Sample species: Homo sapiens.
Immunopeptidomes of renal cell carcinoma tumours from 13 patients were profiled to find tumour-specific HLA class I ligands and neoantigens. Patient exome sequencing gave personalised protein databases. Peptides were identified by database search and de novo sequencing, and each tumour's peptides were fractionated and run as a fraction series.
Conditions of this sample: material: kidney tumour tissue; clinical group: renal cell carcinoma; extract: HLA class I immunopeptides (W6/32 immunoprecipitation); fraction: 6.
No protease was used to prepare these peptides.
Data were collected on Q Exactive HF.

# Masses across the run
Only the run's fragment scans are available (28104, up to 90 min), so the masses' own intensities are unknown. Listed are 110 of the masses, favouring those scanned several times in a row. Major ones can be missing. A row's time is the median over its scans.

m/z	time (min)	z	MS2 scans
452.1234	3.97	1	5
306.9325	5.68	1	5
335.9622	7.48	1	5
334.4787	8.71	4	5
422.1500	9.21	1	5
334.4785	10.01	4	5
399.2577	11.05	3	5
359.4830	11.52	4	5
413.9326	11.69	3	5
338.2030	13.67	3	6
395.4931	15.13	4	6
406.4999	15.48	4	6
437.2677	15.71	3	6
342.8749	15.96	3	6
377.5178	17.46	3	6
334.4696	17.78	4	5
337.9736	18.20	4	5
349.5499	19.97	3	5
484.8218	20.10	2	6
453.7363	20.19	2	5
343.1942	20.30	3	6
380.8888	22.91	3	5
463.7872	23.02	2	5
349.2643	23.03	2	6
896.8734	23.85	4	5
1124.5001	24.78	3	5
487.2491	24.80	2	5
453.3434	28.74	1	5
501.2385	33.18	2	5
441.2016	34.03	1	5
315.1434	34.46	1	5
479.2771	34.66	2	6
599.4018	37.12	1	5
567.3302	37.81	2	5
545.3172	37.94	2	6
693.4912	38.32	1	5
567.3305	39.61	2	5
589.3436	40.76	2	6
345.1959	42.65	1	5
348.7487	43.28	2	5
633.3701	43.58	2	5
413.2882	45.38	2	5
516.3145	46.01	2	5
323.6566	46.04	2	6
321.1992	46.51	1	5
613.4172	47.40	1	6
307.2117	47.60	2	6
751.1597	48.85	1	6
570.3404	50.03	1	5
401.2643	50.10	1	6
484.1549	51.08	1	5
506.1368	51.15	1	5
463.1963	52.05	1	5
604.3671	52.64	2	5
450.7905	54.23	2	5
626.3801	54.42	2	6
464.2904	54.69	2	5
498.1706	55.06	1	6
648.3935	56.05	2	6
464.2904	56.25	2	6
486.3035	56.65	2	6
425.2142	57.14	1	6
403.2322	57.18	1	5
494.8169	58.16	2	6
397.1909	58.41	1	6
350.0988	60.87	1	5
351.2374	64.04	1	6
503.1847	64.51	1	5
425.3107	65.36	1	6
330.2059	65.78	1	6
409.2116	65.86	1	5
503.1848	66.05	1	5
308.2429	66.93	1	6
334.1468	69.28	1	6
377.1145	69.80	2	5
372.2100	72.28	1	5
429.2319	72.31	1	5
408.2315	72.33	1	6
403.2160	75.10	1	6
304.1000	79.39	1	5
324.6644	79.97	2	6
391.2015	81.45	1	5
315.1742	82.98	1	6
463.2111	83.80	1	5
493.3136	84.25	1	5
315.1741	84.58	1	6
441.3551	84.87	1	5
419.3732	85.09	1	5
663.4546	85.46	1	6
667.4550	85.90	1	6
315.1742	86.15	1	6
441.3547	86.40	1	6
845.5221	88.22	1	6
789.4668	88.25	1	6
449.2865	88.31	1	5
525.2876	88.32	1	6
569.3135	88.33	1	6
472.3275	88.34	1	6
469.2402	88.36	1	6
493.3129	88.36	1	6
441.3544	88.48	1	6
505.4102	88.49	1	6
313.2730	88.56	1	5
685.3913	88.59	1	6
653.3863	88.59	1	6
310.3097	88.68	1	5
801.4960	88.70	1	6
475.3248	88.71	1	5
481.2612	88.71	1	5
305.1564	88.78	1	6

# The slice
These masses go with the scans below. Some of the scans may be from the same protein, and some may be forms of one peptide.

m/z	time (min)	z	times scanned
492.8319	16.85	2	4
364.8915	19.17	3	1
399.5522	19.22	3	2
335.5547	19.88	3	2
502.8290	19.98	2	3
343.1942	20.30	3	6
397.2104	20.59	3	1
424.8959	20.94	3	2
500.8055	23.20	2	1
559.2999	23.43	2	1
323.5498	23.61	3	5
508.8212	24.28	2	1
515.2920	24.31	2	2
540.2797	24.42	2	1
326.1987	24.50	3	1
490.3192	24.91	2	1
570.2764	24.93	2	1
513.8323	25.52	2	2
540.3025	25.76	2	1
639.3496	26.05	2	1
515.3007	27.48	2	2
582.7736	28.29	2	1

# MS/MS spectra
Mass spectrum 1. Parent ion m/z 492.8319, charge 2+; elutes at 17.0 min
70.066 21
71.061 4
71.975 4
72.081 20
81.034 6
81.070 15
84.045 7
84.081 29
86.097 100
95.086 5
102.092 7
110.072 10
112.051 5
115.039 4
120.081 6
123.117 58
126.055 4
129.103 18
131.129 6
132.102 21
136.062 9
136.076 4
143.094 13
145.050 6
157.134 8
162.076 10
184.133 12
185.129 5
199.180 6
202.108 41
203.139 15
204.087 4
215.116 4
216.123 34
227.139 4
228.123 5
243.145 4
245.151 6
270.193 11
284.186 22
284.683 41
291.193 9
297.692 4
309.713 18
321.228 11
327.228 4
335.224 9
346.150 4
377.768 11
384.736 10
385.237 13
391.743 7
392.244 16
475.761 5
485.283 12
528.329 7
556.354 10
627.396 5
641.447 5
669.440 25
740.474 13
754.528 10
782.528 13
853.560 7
Possible peptides: {"RLKSALLAL": 0.45, "KRTAVLLAL": 0.30}
More than one sequence is compatible with the scan.
Interpreted peaks under the best match: y1 at 132.102, y2 at 203.139, b2 at 270.193, b5 at 556.354, b6 at 669.440, b6^2+ at 335.224, b7 at 782.528, b8 at 853.560, y2-18 at 185.129, a6 at 641.447, a7 at 754.528, imm K-17 at 84.081, imm L/I at 86.097

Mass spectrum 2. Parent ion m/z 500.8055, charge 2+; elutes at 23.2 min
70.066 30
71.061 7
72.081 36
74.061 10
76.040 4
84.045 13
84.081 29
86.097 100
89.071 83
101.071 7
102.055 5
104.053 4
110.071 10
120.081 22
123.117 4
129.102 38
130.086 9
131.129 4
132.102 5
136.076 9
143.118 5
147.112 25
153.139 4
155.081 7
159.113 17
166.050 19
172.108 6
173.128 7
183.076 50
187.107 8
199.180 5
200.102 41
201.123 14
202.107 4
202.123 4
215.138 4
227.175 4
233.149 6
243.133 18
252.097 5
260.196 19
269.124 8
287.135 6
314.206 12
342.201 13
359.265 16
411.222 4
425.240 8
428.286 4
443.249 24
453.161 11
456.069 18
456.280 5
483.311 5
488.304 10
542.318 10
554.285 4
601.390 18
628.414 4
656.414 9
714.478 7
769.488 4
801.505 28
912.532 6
Possible peptides: {"AQSILEVLK": 0.99}
Protein: Zinc finger ZZ-type and EF-hand domain-containing protein 1 (ZZEF1, O43149)
Interpreted peaks: y1 at 147.112, y2 at 260.196, y3 at 359.265, y4 at 488.304, y5 at 601.390, y6 at 714.478, y7 at 801.505, b2 at 200.102, b3 at 287.135, y1-18 at 129.102, y1-17 at 130.086, y8-17 at 912.532, y8-18^2+ at 456.280, b2-17 at 183.076, b3-18 at 269.124, a2 at 172.108, internal-SI-28 at 173.128, internal-IL-28 at 199.180, internal-SI at 201.123, internal-LE-28 at 215.138, internal-IL at 227.175, internal-LE at 243.133, internal-SIL at 314.206, internal-LEV at 342.201, internal-SILE at 443.249, imm V at 72.081, imm E-18 at 84.045, imm K-17 at 84.081, imm L/I at 86.097, imm Q at 101.071, imm E at 102.055

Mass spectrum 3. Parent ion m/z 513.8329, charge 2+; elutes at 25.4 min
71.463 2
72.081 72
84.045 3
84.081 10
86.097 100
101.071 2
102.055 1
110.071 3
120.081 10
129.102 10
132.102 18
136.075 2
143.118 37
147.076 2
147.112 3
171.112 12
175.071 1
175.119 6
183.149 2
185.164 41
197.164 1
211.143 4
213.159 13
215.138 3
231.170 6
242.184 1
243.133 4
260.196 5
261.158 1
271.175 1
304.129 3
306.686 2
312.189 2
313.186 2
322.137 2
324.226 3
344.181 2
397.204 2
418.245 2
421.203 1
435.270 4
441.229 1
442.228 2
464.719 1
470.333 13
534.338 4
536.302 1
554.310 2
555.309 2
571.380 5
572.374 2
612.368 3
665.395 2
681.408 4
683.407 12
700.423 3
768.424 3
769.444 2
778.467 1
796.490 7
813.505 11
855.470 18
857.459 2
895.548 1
Possible peptides: {"KLLEQALVI": 0.80, "LVLQTGALVL": 0.10}
More than one sequence is compatible with the scan.
Protein: Chromodomain-helicase-DNA-binding protein 4 (CHD4, Q14839) (or a close relative), if the peptide is right
Interpreted peaks under the best match: y1 at 132.102, y2 at 231.170, b2 at 242.184, b5 at 612.368, b5^2+ at 306.686, b6 at 683.407, b7 at 796.490, b8 at 895.548, y2-18 at 213.159, b6-18 at 665.395, b7-18 at 778.467, internal-LE-28 at 215.138, internal-LE at 243.133, internal-QAL at 313.186, internal-LEQA at 442.228, imm V at 72.081, imm E-18 at 84.045, imm K-17 at 84.081, imm L/I at 86.097, imm Q at 101.071, imm E at 102.055

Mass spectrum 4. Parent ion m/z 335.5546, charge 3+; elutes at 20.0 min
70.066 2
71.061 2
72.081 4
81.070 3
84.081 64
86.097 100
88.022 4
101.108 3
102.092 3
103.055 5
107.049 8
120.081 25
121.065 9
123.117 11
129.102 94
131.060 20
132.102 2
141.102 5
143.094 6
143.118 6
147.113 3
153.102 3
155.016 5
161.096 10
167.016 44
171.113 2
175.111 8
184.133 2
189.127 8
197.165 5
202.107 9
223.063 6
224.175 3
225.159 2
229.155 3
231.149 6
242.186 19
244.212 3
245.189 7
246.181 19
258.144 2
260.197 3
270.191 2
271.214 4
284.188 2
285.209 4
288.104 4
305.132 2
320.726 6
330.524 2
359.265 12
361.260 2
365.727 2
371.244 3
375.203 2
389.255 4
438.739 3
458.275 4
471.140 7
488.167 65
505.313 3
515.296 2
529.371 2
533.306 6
Possible peptides: {"KIFSGLLKV": 0.99}
Protein: Stabilin-1 (STAB1, Q9NY15)
Interpreted peaks: y2 at 246.181, y3 at 359.265, y5 at 529.371, b2 at 242.186, b3 at 389.255, b5 at 533.306, y2-17 at 229.155, b2-18 at 224.175, b2-17 at 225.159, b3-18 at 371.244, b4-18 at 458.275, b5-18 at 515.296, a1 at 101.108, a3 at 361.260, a5 at 505.313, internal-SGL at 258.144, imm V at 72.081, imm K-17 at 84.081, imm L/I at 86.097, imm F at 120.081

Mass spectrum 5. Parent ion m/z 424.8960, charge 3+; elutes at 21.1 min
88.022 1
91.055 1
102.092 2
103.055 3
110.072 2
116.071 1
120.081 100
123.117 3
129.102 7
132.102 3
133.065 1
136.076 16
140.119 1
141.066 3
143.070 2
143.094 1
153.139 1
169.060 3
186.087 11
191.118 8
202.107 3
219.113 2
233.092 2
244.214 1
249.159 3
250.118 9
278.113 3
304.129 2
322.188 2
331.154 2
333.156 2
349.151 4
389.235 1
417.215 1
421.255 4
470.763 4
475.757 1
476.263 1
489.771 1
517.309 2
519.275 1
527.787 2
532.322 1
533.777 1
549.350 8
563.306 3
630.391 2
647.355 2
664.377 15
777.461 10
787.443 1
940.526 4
Possible peptides: {"FANYIDKVRF": 0.99}
Protein: Vimentin (VIM, P08670)
Interpreted peaks: y2 at 322.188, y3 at 421.255, y4 at 549.350, y5 at 664.377, y6 at 777.461, y6^2+ at 389.235, y7 at 940.526, y7^2+ at 470.763, y8^2+ at 527.787, y9^2+ at 563.306, b2 at 219.113, b3 at 333.156, y4-17 at 532.322, y5-17 at 647.355, y8-17^2+ at 519.275, a2 at 191.118, internal-AN at 186.087, internal-NY-28 at 250.118, internal-NY at 278.113, internal-ANY at 349.151, imm F at 120.081, imm Y at 136.076

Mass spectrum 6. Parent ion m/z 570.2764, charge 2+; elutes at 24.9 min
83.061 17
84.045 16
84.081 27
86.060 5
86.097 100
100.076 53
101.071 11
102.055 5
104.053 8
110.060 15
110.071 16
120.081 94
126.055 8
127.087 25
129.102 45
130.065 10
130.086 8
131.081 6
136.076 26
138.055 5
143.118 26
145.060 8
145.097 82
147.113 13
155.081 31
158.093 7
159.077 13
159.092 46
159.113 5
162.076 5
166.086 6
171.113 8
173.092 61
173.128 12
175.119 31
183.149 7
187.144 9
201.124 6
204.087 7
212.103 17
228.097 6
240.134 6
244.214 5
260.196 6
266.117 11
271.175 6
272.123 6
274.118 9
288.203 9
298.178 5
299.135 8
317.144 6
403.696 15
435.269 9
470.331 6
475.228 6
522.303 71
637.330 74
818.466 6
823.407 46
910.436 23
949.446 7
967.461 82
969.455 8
Possible peptides: {"ATGSWDSFLR": 0.99}
Protein: Guanine nucleotide-binding protein subunit beta-4 (GNB4, Q9HAV0)
Interpreted peaks: y1 at 175.119, y2 at 288.203, y3 at 435.269, y4 at 522.303, y5 at 637.330, y6 at 823.407, y7 at 910.436, y8 at 967.461, b2 at 173.092, b4 at 317.144, y1-17 at 158.093, y2-17 at 271.175, y6-17^2+ at 403.696, y8-18 at 949.446, y8-18^2+ at 475.228, b2-18 at 155.081, b3-18 at 212.103, b4-18 at 299.135, a2 at 145.097, internal-TG-28 at 131.081, internal-GS at 145.060, internal-TG at 159.077, internal-SW at 274.118, imm L/I at 86.097, imm F at 120.081, imm W at 159.092

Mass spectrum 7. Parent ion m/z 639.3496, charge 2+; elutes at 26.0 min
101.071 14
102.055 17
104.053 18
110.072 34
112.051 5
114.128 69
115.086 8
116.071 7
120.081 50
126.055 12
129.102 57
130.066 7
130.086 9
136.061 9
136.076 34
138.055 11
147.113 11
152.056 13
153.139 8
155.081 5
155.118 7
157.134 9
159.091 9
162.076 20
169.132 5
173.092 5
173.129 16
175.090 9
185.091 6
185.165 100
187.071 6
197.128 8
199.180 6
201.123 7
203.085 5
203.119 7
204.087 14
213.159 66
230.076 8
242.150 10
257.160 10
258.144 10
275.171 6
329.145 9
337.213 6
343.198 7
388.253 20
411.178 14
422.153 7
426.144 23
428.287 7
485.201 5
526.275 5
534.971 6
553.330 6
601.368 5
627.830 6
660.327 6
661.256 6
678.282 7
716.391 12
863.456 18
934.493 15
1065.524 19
Possible peptides: {"IVMAFDNVLQK": 0.99}
Protein: Utrophin (UTRN, P46939)
Interpreted peaks: y1 at 147.113, y2 at 275.171, y3 at 388.253, y5 at 601.368, y6 at 716.391, y7 at 863.456, y8 at 934.493, y9 at 1065.524, b2 at 213.159, y1-18 at 129.102, y1-17 at 130.086, y2-18 at 257.160, y2-17 at 258.144, a2 at 185.165, internal-DNV at 329.145, imm Q at 101.071, imm M at 104.053, imm F at 120.081

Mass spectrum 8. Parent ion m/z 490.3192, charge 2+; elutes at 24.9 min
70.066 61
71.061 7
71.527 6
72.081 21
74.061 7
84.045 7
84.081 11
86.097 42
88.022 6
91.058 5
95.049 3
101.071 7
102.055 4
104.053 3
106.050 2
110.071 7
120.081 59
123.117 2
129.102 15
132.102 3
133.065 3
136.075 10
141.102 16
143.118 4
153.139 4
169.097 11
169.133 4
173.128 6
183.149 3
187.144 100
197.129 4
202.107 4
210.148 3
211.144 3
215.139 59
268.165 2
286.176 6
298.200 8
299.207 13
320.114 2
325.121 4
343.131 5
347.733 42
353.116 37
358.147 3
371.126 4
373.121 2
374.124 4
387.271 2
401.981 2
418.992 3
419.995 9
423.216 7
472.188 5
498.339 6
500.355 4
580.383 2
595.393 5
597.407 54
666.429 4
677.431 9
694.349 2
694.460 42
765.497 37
Possible peptides: {"TLAPPLLRV": 0.99}
Protein: Chondroitin sulfate proteoglycan 4 (CSPG4, Q6UVK1)
Interpreted peaks: y3 at 387.271, y4 at 500.355, y5 at 597.407, y5^2+ at 299.207, y6 at 694.460, y6^2+ at 347.733, y7 at 765.497, b2 at 215.139, b3 at 286.176, y5-17 at 580.383, y6-17 at 677.431, b2-18 at 197.129, b3-18 at 268.165, a1 at 74.061, a2 at 187.144, internal-AP-28 at 141.102, internal-AP at 169.097, internal-PL-28 at 183.149, internal-PL at 211.144, imm P at 70.066, imm V at 72.081, imm L/I at 86.097

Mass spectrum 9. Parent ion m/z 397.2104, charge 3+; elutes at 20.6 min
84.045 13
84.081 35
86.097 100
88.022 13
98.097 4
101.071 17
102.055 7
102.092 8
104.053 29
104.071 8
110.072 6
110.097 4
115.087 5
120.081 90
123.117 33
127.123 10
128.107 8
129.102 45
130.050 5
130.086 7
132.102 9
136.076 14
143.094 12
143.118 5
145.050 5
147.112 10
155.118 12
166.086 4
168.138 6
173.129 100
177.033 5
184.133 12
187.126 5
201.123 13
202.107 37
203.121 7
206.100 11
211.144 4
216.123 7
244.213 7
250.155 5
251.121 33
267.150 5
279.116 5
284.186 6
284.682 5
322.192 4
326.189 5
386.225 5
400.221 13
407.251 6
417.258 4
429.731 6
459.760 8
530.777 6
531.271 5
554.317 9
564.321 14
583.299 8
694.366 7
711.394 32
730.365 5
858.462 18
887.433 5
Possible peptides: {"TVMFFFRNK": 0.99}
Protein: Thioredoxin-like protein 4A (TXNL4A, P83876)
Interpreted peaks: y1 at 147.112, y3 at 417.258, y4 at 564.321, y5 at 711.394, y6 at 858.462, y6^2+ at 429.731, b2 at 201.123, y1-18 at 129.102, y1-17 at 130.086, y5-17 at 694.366, a2 at 173.129, imm K-17 at 84.081, imm M at 104.053, imm F at 120.081

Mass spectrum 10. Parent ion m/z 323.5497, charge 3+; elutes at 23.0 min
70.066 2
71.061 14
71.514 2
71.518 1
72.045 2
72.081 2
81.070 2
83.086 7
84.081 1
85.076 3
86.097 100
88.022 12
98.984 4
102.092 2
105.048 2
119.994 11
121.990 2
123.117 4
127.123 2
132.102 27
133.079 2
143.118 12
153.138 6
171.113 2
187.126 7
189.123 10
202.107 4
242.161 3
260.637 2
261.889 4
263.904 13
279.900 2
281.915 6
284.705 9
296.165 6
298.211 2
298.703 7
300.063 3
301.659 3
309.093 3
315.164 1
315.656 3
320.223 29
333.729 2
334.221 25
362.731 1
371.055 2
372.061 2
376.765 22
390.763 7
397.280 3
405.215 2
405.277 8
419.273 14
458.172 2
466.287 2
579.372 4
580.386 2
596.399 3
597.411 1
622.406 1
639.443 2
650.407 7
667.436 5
Possible peptides: {"RRLGLALGL": 0.90}
Protein: Reticulocalbin-1 (RCN1, Q15293)
Interpreted peaks: y1 at 132.102, y2 at 189.123, b4^2+ at 242.161, b5 at 596.399, b5^2+ at 298.703, b6 at 667.436, b6^2+ at 334.221, b7^2+ at 390.763, b8^2+ at 419.273, y2-18 at 171.113, b4-17 at 466.287, b5-17 at 579.372, b6-17 at 650.407, a6 at 639.443, internal-LAL at 298.211, imm L/I at 86.097

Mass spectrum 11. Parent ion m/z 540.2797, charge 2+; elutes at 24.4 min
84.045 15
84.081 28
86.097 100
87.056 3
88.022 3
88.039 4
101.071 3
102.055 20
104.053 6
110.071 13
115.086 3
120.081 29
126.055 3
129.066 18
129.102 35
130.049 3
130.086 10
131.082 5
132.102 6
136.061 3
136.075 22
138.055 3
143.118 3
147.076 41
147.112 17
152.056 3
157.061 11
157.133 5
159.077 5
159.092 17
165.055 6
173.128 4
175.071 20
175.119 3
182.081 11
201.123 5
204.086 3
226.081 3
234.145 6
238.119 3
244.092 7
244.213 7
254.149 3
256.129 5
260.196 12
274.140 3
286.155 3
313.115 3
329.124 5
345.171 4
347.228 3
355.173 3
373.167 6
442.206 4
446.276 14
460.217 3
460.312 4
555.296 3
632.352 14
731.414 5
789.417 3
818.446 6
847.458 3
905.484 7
Possible peptides: {"SSSSVWWLK": 0.99}
Protein: Alpha-protein kinase 1 (ALPK1, Q96QP1)
Interpreted peaks: y1 at 147.112, y2 at 260.196, y3 at 446.276, y4 at 632.352, y5 at 731.414, y6 at 818.446, y7 at 905.484, b2 at 175.071, y1-18 at 129.102, y1-17 at 130.086, b2-18 at 157.061, b3-18 at 244.092, a2 at 147.076, internal-SSV-18 at 256.129, internal-SSV at 274.140, internal-VW at 286.155, internal-WW-28 at 345.171, internal-WW at 373.167, internal-SSVW at 460.217, imm K-17 at 84.081, imm L/I at 86.097, imm W at 159.092

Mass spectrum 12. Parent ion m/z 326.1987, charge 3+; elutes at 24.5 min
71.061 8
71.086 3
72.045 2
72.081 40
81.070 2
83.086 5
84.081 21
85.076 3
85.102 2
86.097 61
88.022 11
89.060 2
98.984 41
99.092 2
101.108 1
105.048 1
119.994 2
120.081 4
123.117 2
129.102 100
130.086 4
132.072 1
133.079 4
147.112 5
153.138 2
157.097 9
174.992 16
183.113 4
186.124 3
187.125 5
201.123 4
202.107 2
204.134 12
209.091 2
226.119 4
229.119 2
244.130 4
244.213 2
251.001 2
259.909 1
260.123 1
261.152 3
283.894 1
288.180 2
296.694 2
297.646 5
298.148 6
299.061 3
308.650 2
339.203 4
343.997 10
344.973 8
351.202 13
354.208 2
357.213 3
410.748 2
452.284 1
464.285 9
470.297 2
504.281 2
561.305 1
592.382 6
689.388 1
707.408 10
Possible peptides: {"GVLDKLFGK": 0.99}
Protein: Anoctamin-8 (ANO8, Q9HCE9)
Interpreted peaks: y1 at 147.112, y2 at 204.134, y3 at 351.202, y4 at 464.285, y5 at 592.382, y5^2+ at 296.694, y6 at 707.408, y6^2+ at 354.208, y7^2+ at 410.748, b2 at 157.097, y1-17 at 130.086, y2-18 at 186.124, y5-17^2+ at 288.180, a2 at 129.102, internal-LD-28 at 201.123, internal-LD at 229.119, internal-DK at 244.130, internal-LDK at 357.213, internal-LDKL at 470.297, internal-DKLF at 504.281, imm V at 72.081, imm K-17 at 84.081, imm L/I at 86.097, imm K at 101.108, imm F at 120.081

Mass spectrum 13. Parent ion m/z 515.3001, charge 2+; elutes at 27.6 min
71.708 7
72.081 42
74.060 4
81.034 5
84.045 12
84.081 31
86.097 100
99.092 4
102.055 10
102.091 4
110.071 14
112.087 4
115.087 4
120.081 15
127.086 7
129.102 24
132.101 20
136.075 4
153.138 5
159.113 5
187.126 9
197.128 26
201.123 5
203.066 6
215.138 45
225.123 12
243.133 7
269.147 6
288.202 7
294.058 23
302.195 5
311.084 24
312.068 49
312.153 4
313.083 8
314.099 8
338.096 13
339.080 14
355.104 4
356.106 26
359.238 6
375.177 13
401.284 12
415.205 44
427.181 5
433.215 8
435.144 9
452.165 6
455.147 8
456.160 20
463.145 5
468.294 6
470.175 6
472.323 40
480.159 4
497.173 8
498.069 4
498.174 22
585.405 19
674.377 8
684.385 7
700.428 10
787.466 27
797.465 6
Possible peptides: {"ELSDIALRI": 0.90, "ELSDLARLI": 0.10}
More than one sequence is compatible with the scan.
Protein: Fructose-bisphosphate aldolase C (ALDOC, P09972)
Interpreted peaks under the best match: y1 at 132.101, y2 at 288.202, y3 at 401.284, y4 at 472.323, y5 at 585.405, y6 at 700.428, y7 at 787.466, b2 at 243.133, b2-18 at 225.123, b3-18 at 312.153, b4-18 at 427.181, a1 at 102.055, a2 at 215.138, imm E-18 at 84.045, imm L/I at 86.097, imm R-17 at 112.087

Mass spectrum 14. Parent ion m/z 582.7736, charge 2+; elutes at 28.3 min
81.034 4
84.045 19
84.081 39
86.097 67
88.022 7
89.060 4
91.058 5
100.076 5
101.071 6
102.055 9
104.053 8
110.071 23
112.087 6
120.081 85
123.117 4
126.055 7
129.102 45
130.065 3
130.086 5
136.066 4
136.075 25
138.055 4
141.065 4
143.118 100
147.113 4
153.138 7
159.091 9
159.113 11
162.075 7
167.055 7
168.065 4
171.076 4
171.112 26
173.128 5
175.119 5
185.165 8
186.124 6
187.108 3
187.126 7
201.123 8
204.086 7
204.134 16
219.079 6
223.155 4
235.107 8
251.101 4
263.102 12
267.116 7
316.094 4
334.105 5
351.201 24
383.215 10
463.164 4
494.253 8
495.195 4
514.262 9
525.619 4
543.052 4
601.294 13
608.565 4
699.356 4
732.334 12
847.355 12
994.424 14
Possible peptides: {"AVFDMSYFGK": 0.99}
Protein: Sarcosine dehydrogenase, mitochondrial (SARDH, Q9UL12)
Interpreted peaks: y1 at 147.113, y2 at 204.134, y3 at 351.201, y4 at 514.262, y5 at 601.294, y6 at 732.334, y7 at 847.355, y8 at 994.424, b2 at 171.112, y1-18 at 129.102, y1-17 at 130.086, y2-18 at 186.124, y2-17 at 187.108, a2 at 143.118, internal-MS at 219.079, internal-FD-28 at 235.107, internal-SY at 251.101, internal-FD at 263.102, internal-DMS-18 at 316.094, internal-DMS at 334.105, imm K-17 at 84.081, imm M at 104.053, imm F at 120.081, imm Y at 136.075

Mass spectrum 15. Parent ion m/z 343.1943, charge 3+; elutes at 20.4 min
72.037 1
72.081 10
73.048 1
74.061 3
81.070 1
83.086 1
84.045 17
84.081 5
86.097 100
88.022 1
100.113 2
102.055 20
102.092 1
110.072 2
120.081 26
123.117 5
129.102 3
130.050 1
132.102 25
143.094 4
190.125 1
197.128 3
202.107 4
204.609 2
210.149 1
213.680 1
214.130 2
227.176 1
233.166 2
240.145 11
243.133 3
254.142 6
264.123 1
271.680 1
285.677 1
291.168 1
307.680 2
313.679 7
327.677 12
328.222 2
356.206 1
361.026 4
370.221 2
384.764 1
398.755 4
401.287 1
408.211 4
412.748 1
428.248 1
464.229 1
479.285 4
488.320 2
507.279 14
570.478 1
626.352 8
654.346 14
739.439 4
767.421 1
Possible peptides: {"GRHGVFLEL": 0.99}
Protein: 26S proteasome non-ATPase regulatory subunit 2 (PSMD2, Q13200)
Interpreted peaks: y1 at 132.102, b2 at 214.130, b4 at 408.211, b4^2+ at 204.609, b5 at 507.279, b5^2+ at 254.142, b6 at 654.346, b6^2+ at 327.677, y2-18 at 243.133, a5 at 479.285, a6 at 626.352, imm V at 72.081, imm E-18 at 84.045, imm L/I at 86.097, imm E at 102.055, imm H at 110.072, imm F at 120.081

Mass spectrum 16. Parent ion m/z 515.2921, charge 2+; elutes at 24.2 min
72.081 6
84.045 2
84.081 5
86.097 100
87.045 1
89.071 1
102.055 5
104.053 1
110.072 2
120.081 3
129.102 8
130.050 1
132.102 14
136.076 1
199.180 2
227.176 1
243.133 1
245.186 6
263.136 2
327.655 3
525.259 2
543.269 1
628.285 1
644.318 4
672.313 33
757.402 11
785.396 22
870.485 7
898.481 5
Possible peptides: {"RMGPTELLI": 0.99}
Protein: Fibrinogen beta chain (FGB, P02675)
Interpreted peaks: y1 at 132.102, y2 at 245.186, b5 at 543.269, b6 at 672.313, b7 at 785.396, b8 at 898.481, y2-18 at 227.176, b5-18 at 525.259, b5-18^2+ at 263.136, b6-18^2+ at 327.655, a6 at 644.318, a7 at 757.402, a8 at 870.485, internal-EL at 243.133, imm E-18 at 84.045, imm L/I at 86.097, imm E at 102.055, imm M at 104.053

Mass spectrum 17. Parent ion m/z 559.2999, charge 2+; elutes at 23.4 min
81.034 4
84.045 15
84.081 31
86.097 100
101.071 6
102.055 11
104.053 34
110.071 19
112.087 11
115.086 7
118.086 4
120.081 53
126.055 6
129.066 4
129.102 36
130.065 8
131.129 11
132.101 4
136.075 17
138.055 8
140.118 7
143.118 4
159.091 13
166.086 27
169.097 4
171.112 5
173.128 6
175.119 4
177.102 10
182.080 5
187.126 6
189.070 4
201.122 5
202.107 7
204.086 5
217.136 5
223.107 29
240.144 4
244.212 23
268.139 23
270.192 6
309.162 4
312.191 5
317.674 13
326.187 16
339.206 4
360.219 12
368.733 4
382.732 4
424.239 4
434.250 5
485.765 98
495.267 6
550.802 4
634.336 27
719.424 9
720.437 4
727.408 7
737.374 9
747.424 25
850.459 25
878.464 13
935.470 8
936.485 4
Possible peptides: {"(pyro)-QRINRIMGF": 0.99}
Protein: Guided entry of tail-anchored proteins factor CAMLG (CAMLG, P49069)
Interpreted peaks: y1 at 166.086, y2 at 223.107, y6 at 737.374, y7 at 850.459, b2 at 268.139, b4 at 495.267, b5^2+ at 326.187, b6^2+ at 382.732, b5-17 at 634.336, b5-17^2+ at 317.674, b6-17 at 747.424, b7-17 at 878.464, a1 at 84.045, a2 at 240.144, internal-MG at 189.070, internal-RI at 270.192, imm L/I at 86.097, imm Q at 101.071, imm M at 104.053, imm R-17 at 112.087, imm F at 120.081

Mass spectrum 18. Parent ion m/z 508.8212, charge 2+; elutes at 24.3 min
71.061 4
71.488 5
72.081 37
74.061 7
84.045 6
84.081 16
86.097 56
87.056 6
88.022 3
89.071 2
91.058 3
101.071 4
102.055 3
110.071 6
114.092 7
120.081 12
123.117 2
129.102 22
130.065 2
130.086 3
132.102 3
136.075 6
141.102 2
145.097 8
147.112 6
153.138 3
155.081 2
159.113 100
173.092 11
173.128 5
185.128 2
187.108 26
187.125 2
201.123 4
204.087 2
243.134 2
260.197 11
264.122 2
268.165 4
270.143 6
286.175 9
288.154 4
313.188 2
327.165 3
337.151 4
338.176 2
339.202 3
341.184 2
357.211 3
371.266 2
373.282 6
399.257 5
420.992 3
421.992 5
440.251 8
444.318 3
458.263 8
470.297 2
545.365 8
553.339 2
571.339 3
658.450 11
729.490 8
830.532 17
Possible peptides: {"SVTALTAILK": 0.99}
Protein: ATP-binding cassette sub-family A member 2 (ABCA2, Q9BZC7)
Interpreted peaks: y1 at 147.112, y2 at 260.197, y3 at 373.282, y4 at 444.318, y5 at 545.365, y6 at 658.450, y7 at 729.490, y8 at 830.532, b2 at 187.108, b3 at 288.154, y1-18 at 129.102, y1-17 at 130.086, b3-18 at 270.143, b4-18 at 341.184, a2 at 159.113, internal-TA-28 at 145.097, internal-TA-18 at 155.081, internal-TA at 173.092, internal-VT-28 at 173.128, internal-AL at 185.128, internal-VT at 201.123, internal-TAL-18 at 268.165, internal-TAL at 286.175, internal-ALTA at 357.211, internal-LTAI at 399.257, imm V at 72.081, imm T at 74.061, imm K-17 at 84.081, imm L/I at 86.097

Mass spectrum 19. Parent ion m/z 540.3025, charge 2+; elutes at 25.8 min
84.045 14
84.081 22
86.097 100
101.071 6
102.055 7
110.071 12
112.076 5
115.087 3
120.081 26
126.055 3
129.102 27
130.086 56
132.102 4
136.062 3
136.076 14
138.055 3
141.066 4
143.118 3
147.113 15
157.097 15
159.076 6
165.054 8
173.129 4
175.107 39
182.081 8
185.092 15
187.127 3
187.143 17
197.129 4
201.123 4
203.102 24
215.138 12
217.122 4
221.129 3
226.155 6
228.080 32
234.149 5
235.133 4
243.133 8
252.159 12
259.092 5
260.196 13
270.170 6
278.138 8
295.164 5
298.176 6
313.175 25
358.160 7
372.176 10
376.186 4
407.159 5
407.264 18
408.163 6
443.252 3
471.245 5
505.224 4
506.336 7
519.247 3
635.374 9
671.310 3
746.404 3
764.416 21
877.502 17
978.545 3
Possible peptides: {"TTLEEVFLK": 0.99}
Protein: ATP-binding cassette sub-family A member 2 (ABCA2, Q9BZC7)
Interpreted peaks: y1 at 147.113, y2 at 260.196, y3 at 407.264, y4 at 506.336, y5 at 635.374, y6 at 764.416, y7 at 877.502, y8 at 978.545, b2 at 203.102, y1-18 at 129.102, y1-17 at 130.086, y6-18 at 746.404, b2-18 at 185.092, b3-18 at 298.176, a2 at 175.107, internal-TL-28 at 187.143, internal-TL-18 at 197.129, internal-TL at 215.138, internal-LE at 243.133, internal-EE at 259.092, internal-EEV at 358.160, internal-LEE at 372.176, internal-EVF at 376.186, internal-LEEV at 471.245, internal-EEVF at 505.224, imm E-18 at 84.045, imm K-17 at 84.081, imm L/I at 86.097, imm E at 102.055, imm F at 120.081

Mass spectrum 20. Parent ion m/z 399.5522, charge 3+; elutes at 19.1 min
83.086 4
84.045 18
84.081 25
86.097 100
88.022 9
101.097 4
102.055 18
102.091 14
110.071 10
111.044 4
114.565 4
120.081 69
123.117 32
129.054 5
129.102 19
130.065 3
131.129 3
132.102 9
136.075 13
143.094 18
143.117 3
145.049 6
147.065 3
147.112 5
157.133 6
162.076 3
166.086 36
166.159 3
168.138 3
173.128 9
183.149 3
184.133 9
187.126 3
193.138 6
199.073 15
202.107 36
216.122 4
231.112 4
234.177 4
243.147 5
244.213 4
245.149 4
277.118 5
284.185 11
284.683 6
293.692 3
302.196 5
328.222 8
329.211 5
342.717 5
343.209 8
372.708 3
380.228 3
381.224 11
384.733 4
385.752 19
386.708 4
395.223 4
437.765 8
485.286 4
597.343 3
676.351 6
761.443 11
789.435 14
Possible peptides: {"KRYNGGLLEF": 0.90}
Protein: E3 ubiquitin-protein ligase DZIP3 (DZIP3, Q86Y13)
Interpreted peaks: y1 at 166.086, b6 at 676.351, b7 at 789.435, b7^2+ at 395.223, y2-18 at 277.118, b3-17^2+ at 216.122, b7-17^2+ at 386.708, a7 at 761.443, imm E-18 at 84.045, imm K-17 at 84.081, imm L/I at 86.097, imm E at 102.055, imm F at 120.081, imm Y at 136.075

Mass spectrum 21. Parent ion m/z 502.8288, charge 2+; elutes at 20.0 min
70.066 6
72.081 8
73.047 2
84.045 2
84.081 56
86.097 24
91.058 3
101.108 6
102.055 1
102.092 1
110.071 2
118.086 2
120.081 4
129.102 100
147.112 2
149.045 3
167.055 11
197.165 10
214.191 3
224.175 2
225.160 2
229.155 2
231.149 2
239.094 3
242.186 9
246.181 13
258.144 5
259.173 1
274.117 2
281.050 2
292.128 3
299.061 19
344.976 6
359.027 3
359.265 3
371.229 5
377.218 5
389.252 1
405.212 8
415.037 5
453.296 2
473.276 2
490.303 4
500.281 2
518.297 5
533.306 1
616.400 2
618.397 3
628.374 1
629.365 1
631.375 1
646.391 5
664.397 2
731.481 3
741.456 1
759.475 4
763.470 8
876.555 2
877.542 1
Same neutral mass as scan 4, at another charge and at about the same time. Recurring here: that scan's b2, b3, b5, y2 and y3.
Possible peptides: {"KIFSGLLKV": 0.99}
Protein: Stabilin-1 (STAB1, Q9NY15)
Interpreted peaks: y1 at 118.086, y2 at 246.181, y3 at 359.265, y6 at 616.400, y7 at 763.470, y8 at 876.555, b2 at 242.186, b3 at 389.252, b5 at 533.306, b6 at 646.391, b7 at 759.475, y2-17 at 229.155, b2-18 at 224.175, b2-17 at 225.160, b6-17 at 629.365, a1 at 101.108, a2 at 214.191, a6 at 618.397, a7 at 731.481, internal-SGL at 258.144, internal-FSG-18 at 274.117, internal-FSG at 292.128, internal-SGLL at 371.229, internal-IFSG at 405.212, imm V at 72.081, imm K-17 at 84.081, imm L/I at 86.097, imm F at 120.081

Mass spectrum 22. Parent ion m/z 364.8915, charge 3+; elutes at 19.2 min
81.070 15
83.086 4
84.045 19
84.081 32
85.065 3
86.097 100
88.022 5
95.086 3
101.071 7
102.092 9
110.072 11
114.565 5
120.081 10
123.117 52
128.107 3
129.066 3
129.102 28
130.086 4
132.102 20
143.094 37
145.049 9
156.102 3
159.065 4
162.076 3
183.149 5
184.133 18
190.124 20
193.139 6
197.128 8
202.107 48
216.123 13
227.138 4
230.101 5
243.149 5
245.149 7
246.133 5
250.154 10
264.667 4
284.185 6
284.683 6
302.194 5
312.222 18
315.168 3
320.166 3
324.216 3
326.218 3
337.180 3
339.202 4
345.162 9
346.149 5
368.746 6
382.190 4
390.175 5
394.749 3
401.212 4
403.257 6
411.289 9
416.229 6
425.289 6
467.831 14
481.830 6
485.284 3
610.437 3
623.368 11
Possible peptides: {"KLMIHPLQI": 0.70}
Protein: E3 ubiquitin-protein ligase UBR3 (UBR3, Q6ZT12), if the peptide is right
Interpreted peaks: y1 at 132.102, b5 at 623.368, internal-PLQ at 339.202, internal-MIH at 382.190, imm Q-17 at 84.045, imm K-17 at 84.081, imm L/I at 86.097, imm Q at 101.071, imm H at 110.072

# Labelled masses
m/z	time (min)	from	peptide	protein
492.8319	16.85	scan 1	RLKSALLAL (only a guess)	-
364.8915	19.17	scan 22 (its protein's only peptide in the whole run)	KLMIHPLQI (uncertain)	UBR3, if the peptide is right (rests on one peptide)
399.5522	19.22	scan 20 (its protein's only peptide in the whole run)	KRYNGGLLEF	DZIP3 (rests on one peptide)
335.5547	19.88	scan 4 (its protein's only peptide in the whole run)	KIFSGLLKV	STAB1 (rests on one peptide)
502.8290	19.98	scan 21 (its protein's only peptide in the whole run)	KIFSGLLKV	STAB1 (rests on one peptide)
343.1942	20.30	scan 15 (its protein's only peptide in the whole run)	GRHGVFLEL	PSMD2 (rests on one peptide)
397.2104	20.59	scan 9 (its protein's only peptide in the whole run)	TVMFFFRNK	TXNL4A (rests on one peptide)
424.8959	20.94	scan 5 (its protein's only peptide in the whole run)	FANYIDKVRF	VIM (rests on one peptide)
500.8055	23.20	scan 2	AQSILEVLK	ZZEF1
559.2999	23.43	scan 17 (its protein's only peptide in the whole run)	(pyro)-QRINRIMGF	CAMLG (rests on one peptide)
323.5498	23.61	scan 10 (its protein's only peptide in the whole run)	RRLGLALGL	RCN1 (rests on one peptide)
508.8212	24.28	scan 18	SVTALTAILK	ABCA2
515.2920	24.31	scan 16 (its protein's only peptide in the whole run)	RMGPTELLI	FGB (rests on one peptide)
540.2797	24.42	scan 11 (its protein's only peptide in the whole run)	SSSSVWWLK	ALPK1 (rests on one peptide)
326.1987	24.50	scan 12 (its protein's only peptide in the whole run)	GVLDKLFGK	ANO8 (rests on one peptide)
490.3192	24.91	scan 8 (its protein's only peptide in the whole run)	TLAPPLLRV	CSPG4 (rests on one peptide)
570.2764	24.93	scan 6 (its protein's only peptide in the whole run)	ATGSWDSFLR	GNB4 (rests on one peptide)
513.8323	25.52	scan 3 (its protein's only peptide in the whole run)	KLLEQALVI (uncertain)	CHD4 (or a close relative), if the peptide is right (rests on one peptide)
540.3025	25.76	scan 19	TTLEEVFLK	ABCA2
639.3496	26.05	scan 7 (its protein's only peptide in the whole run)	IVMAFDNVLQK	UTRN (rests on one peptide)
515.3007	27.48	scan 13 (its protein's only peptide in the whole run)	ELSDIALRI	ALDOC (rests on one peptide)
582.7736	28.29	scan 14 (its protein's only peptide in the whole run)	AVFDMSYFGK	SARDH (rests on one peptide)

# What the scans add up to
- Scans 18 and 19: 2 peptides of ATP-binding cassette sub-family A member 2 (ABCA2, Q9BZC7). These scans cover residues 763-772 and 1312-1320 of its 2435 residues.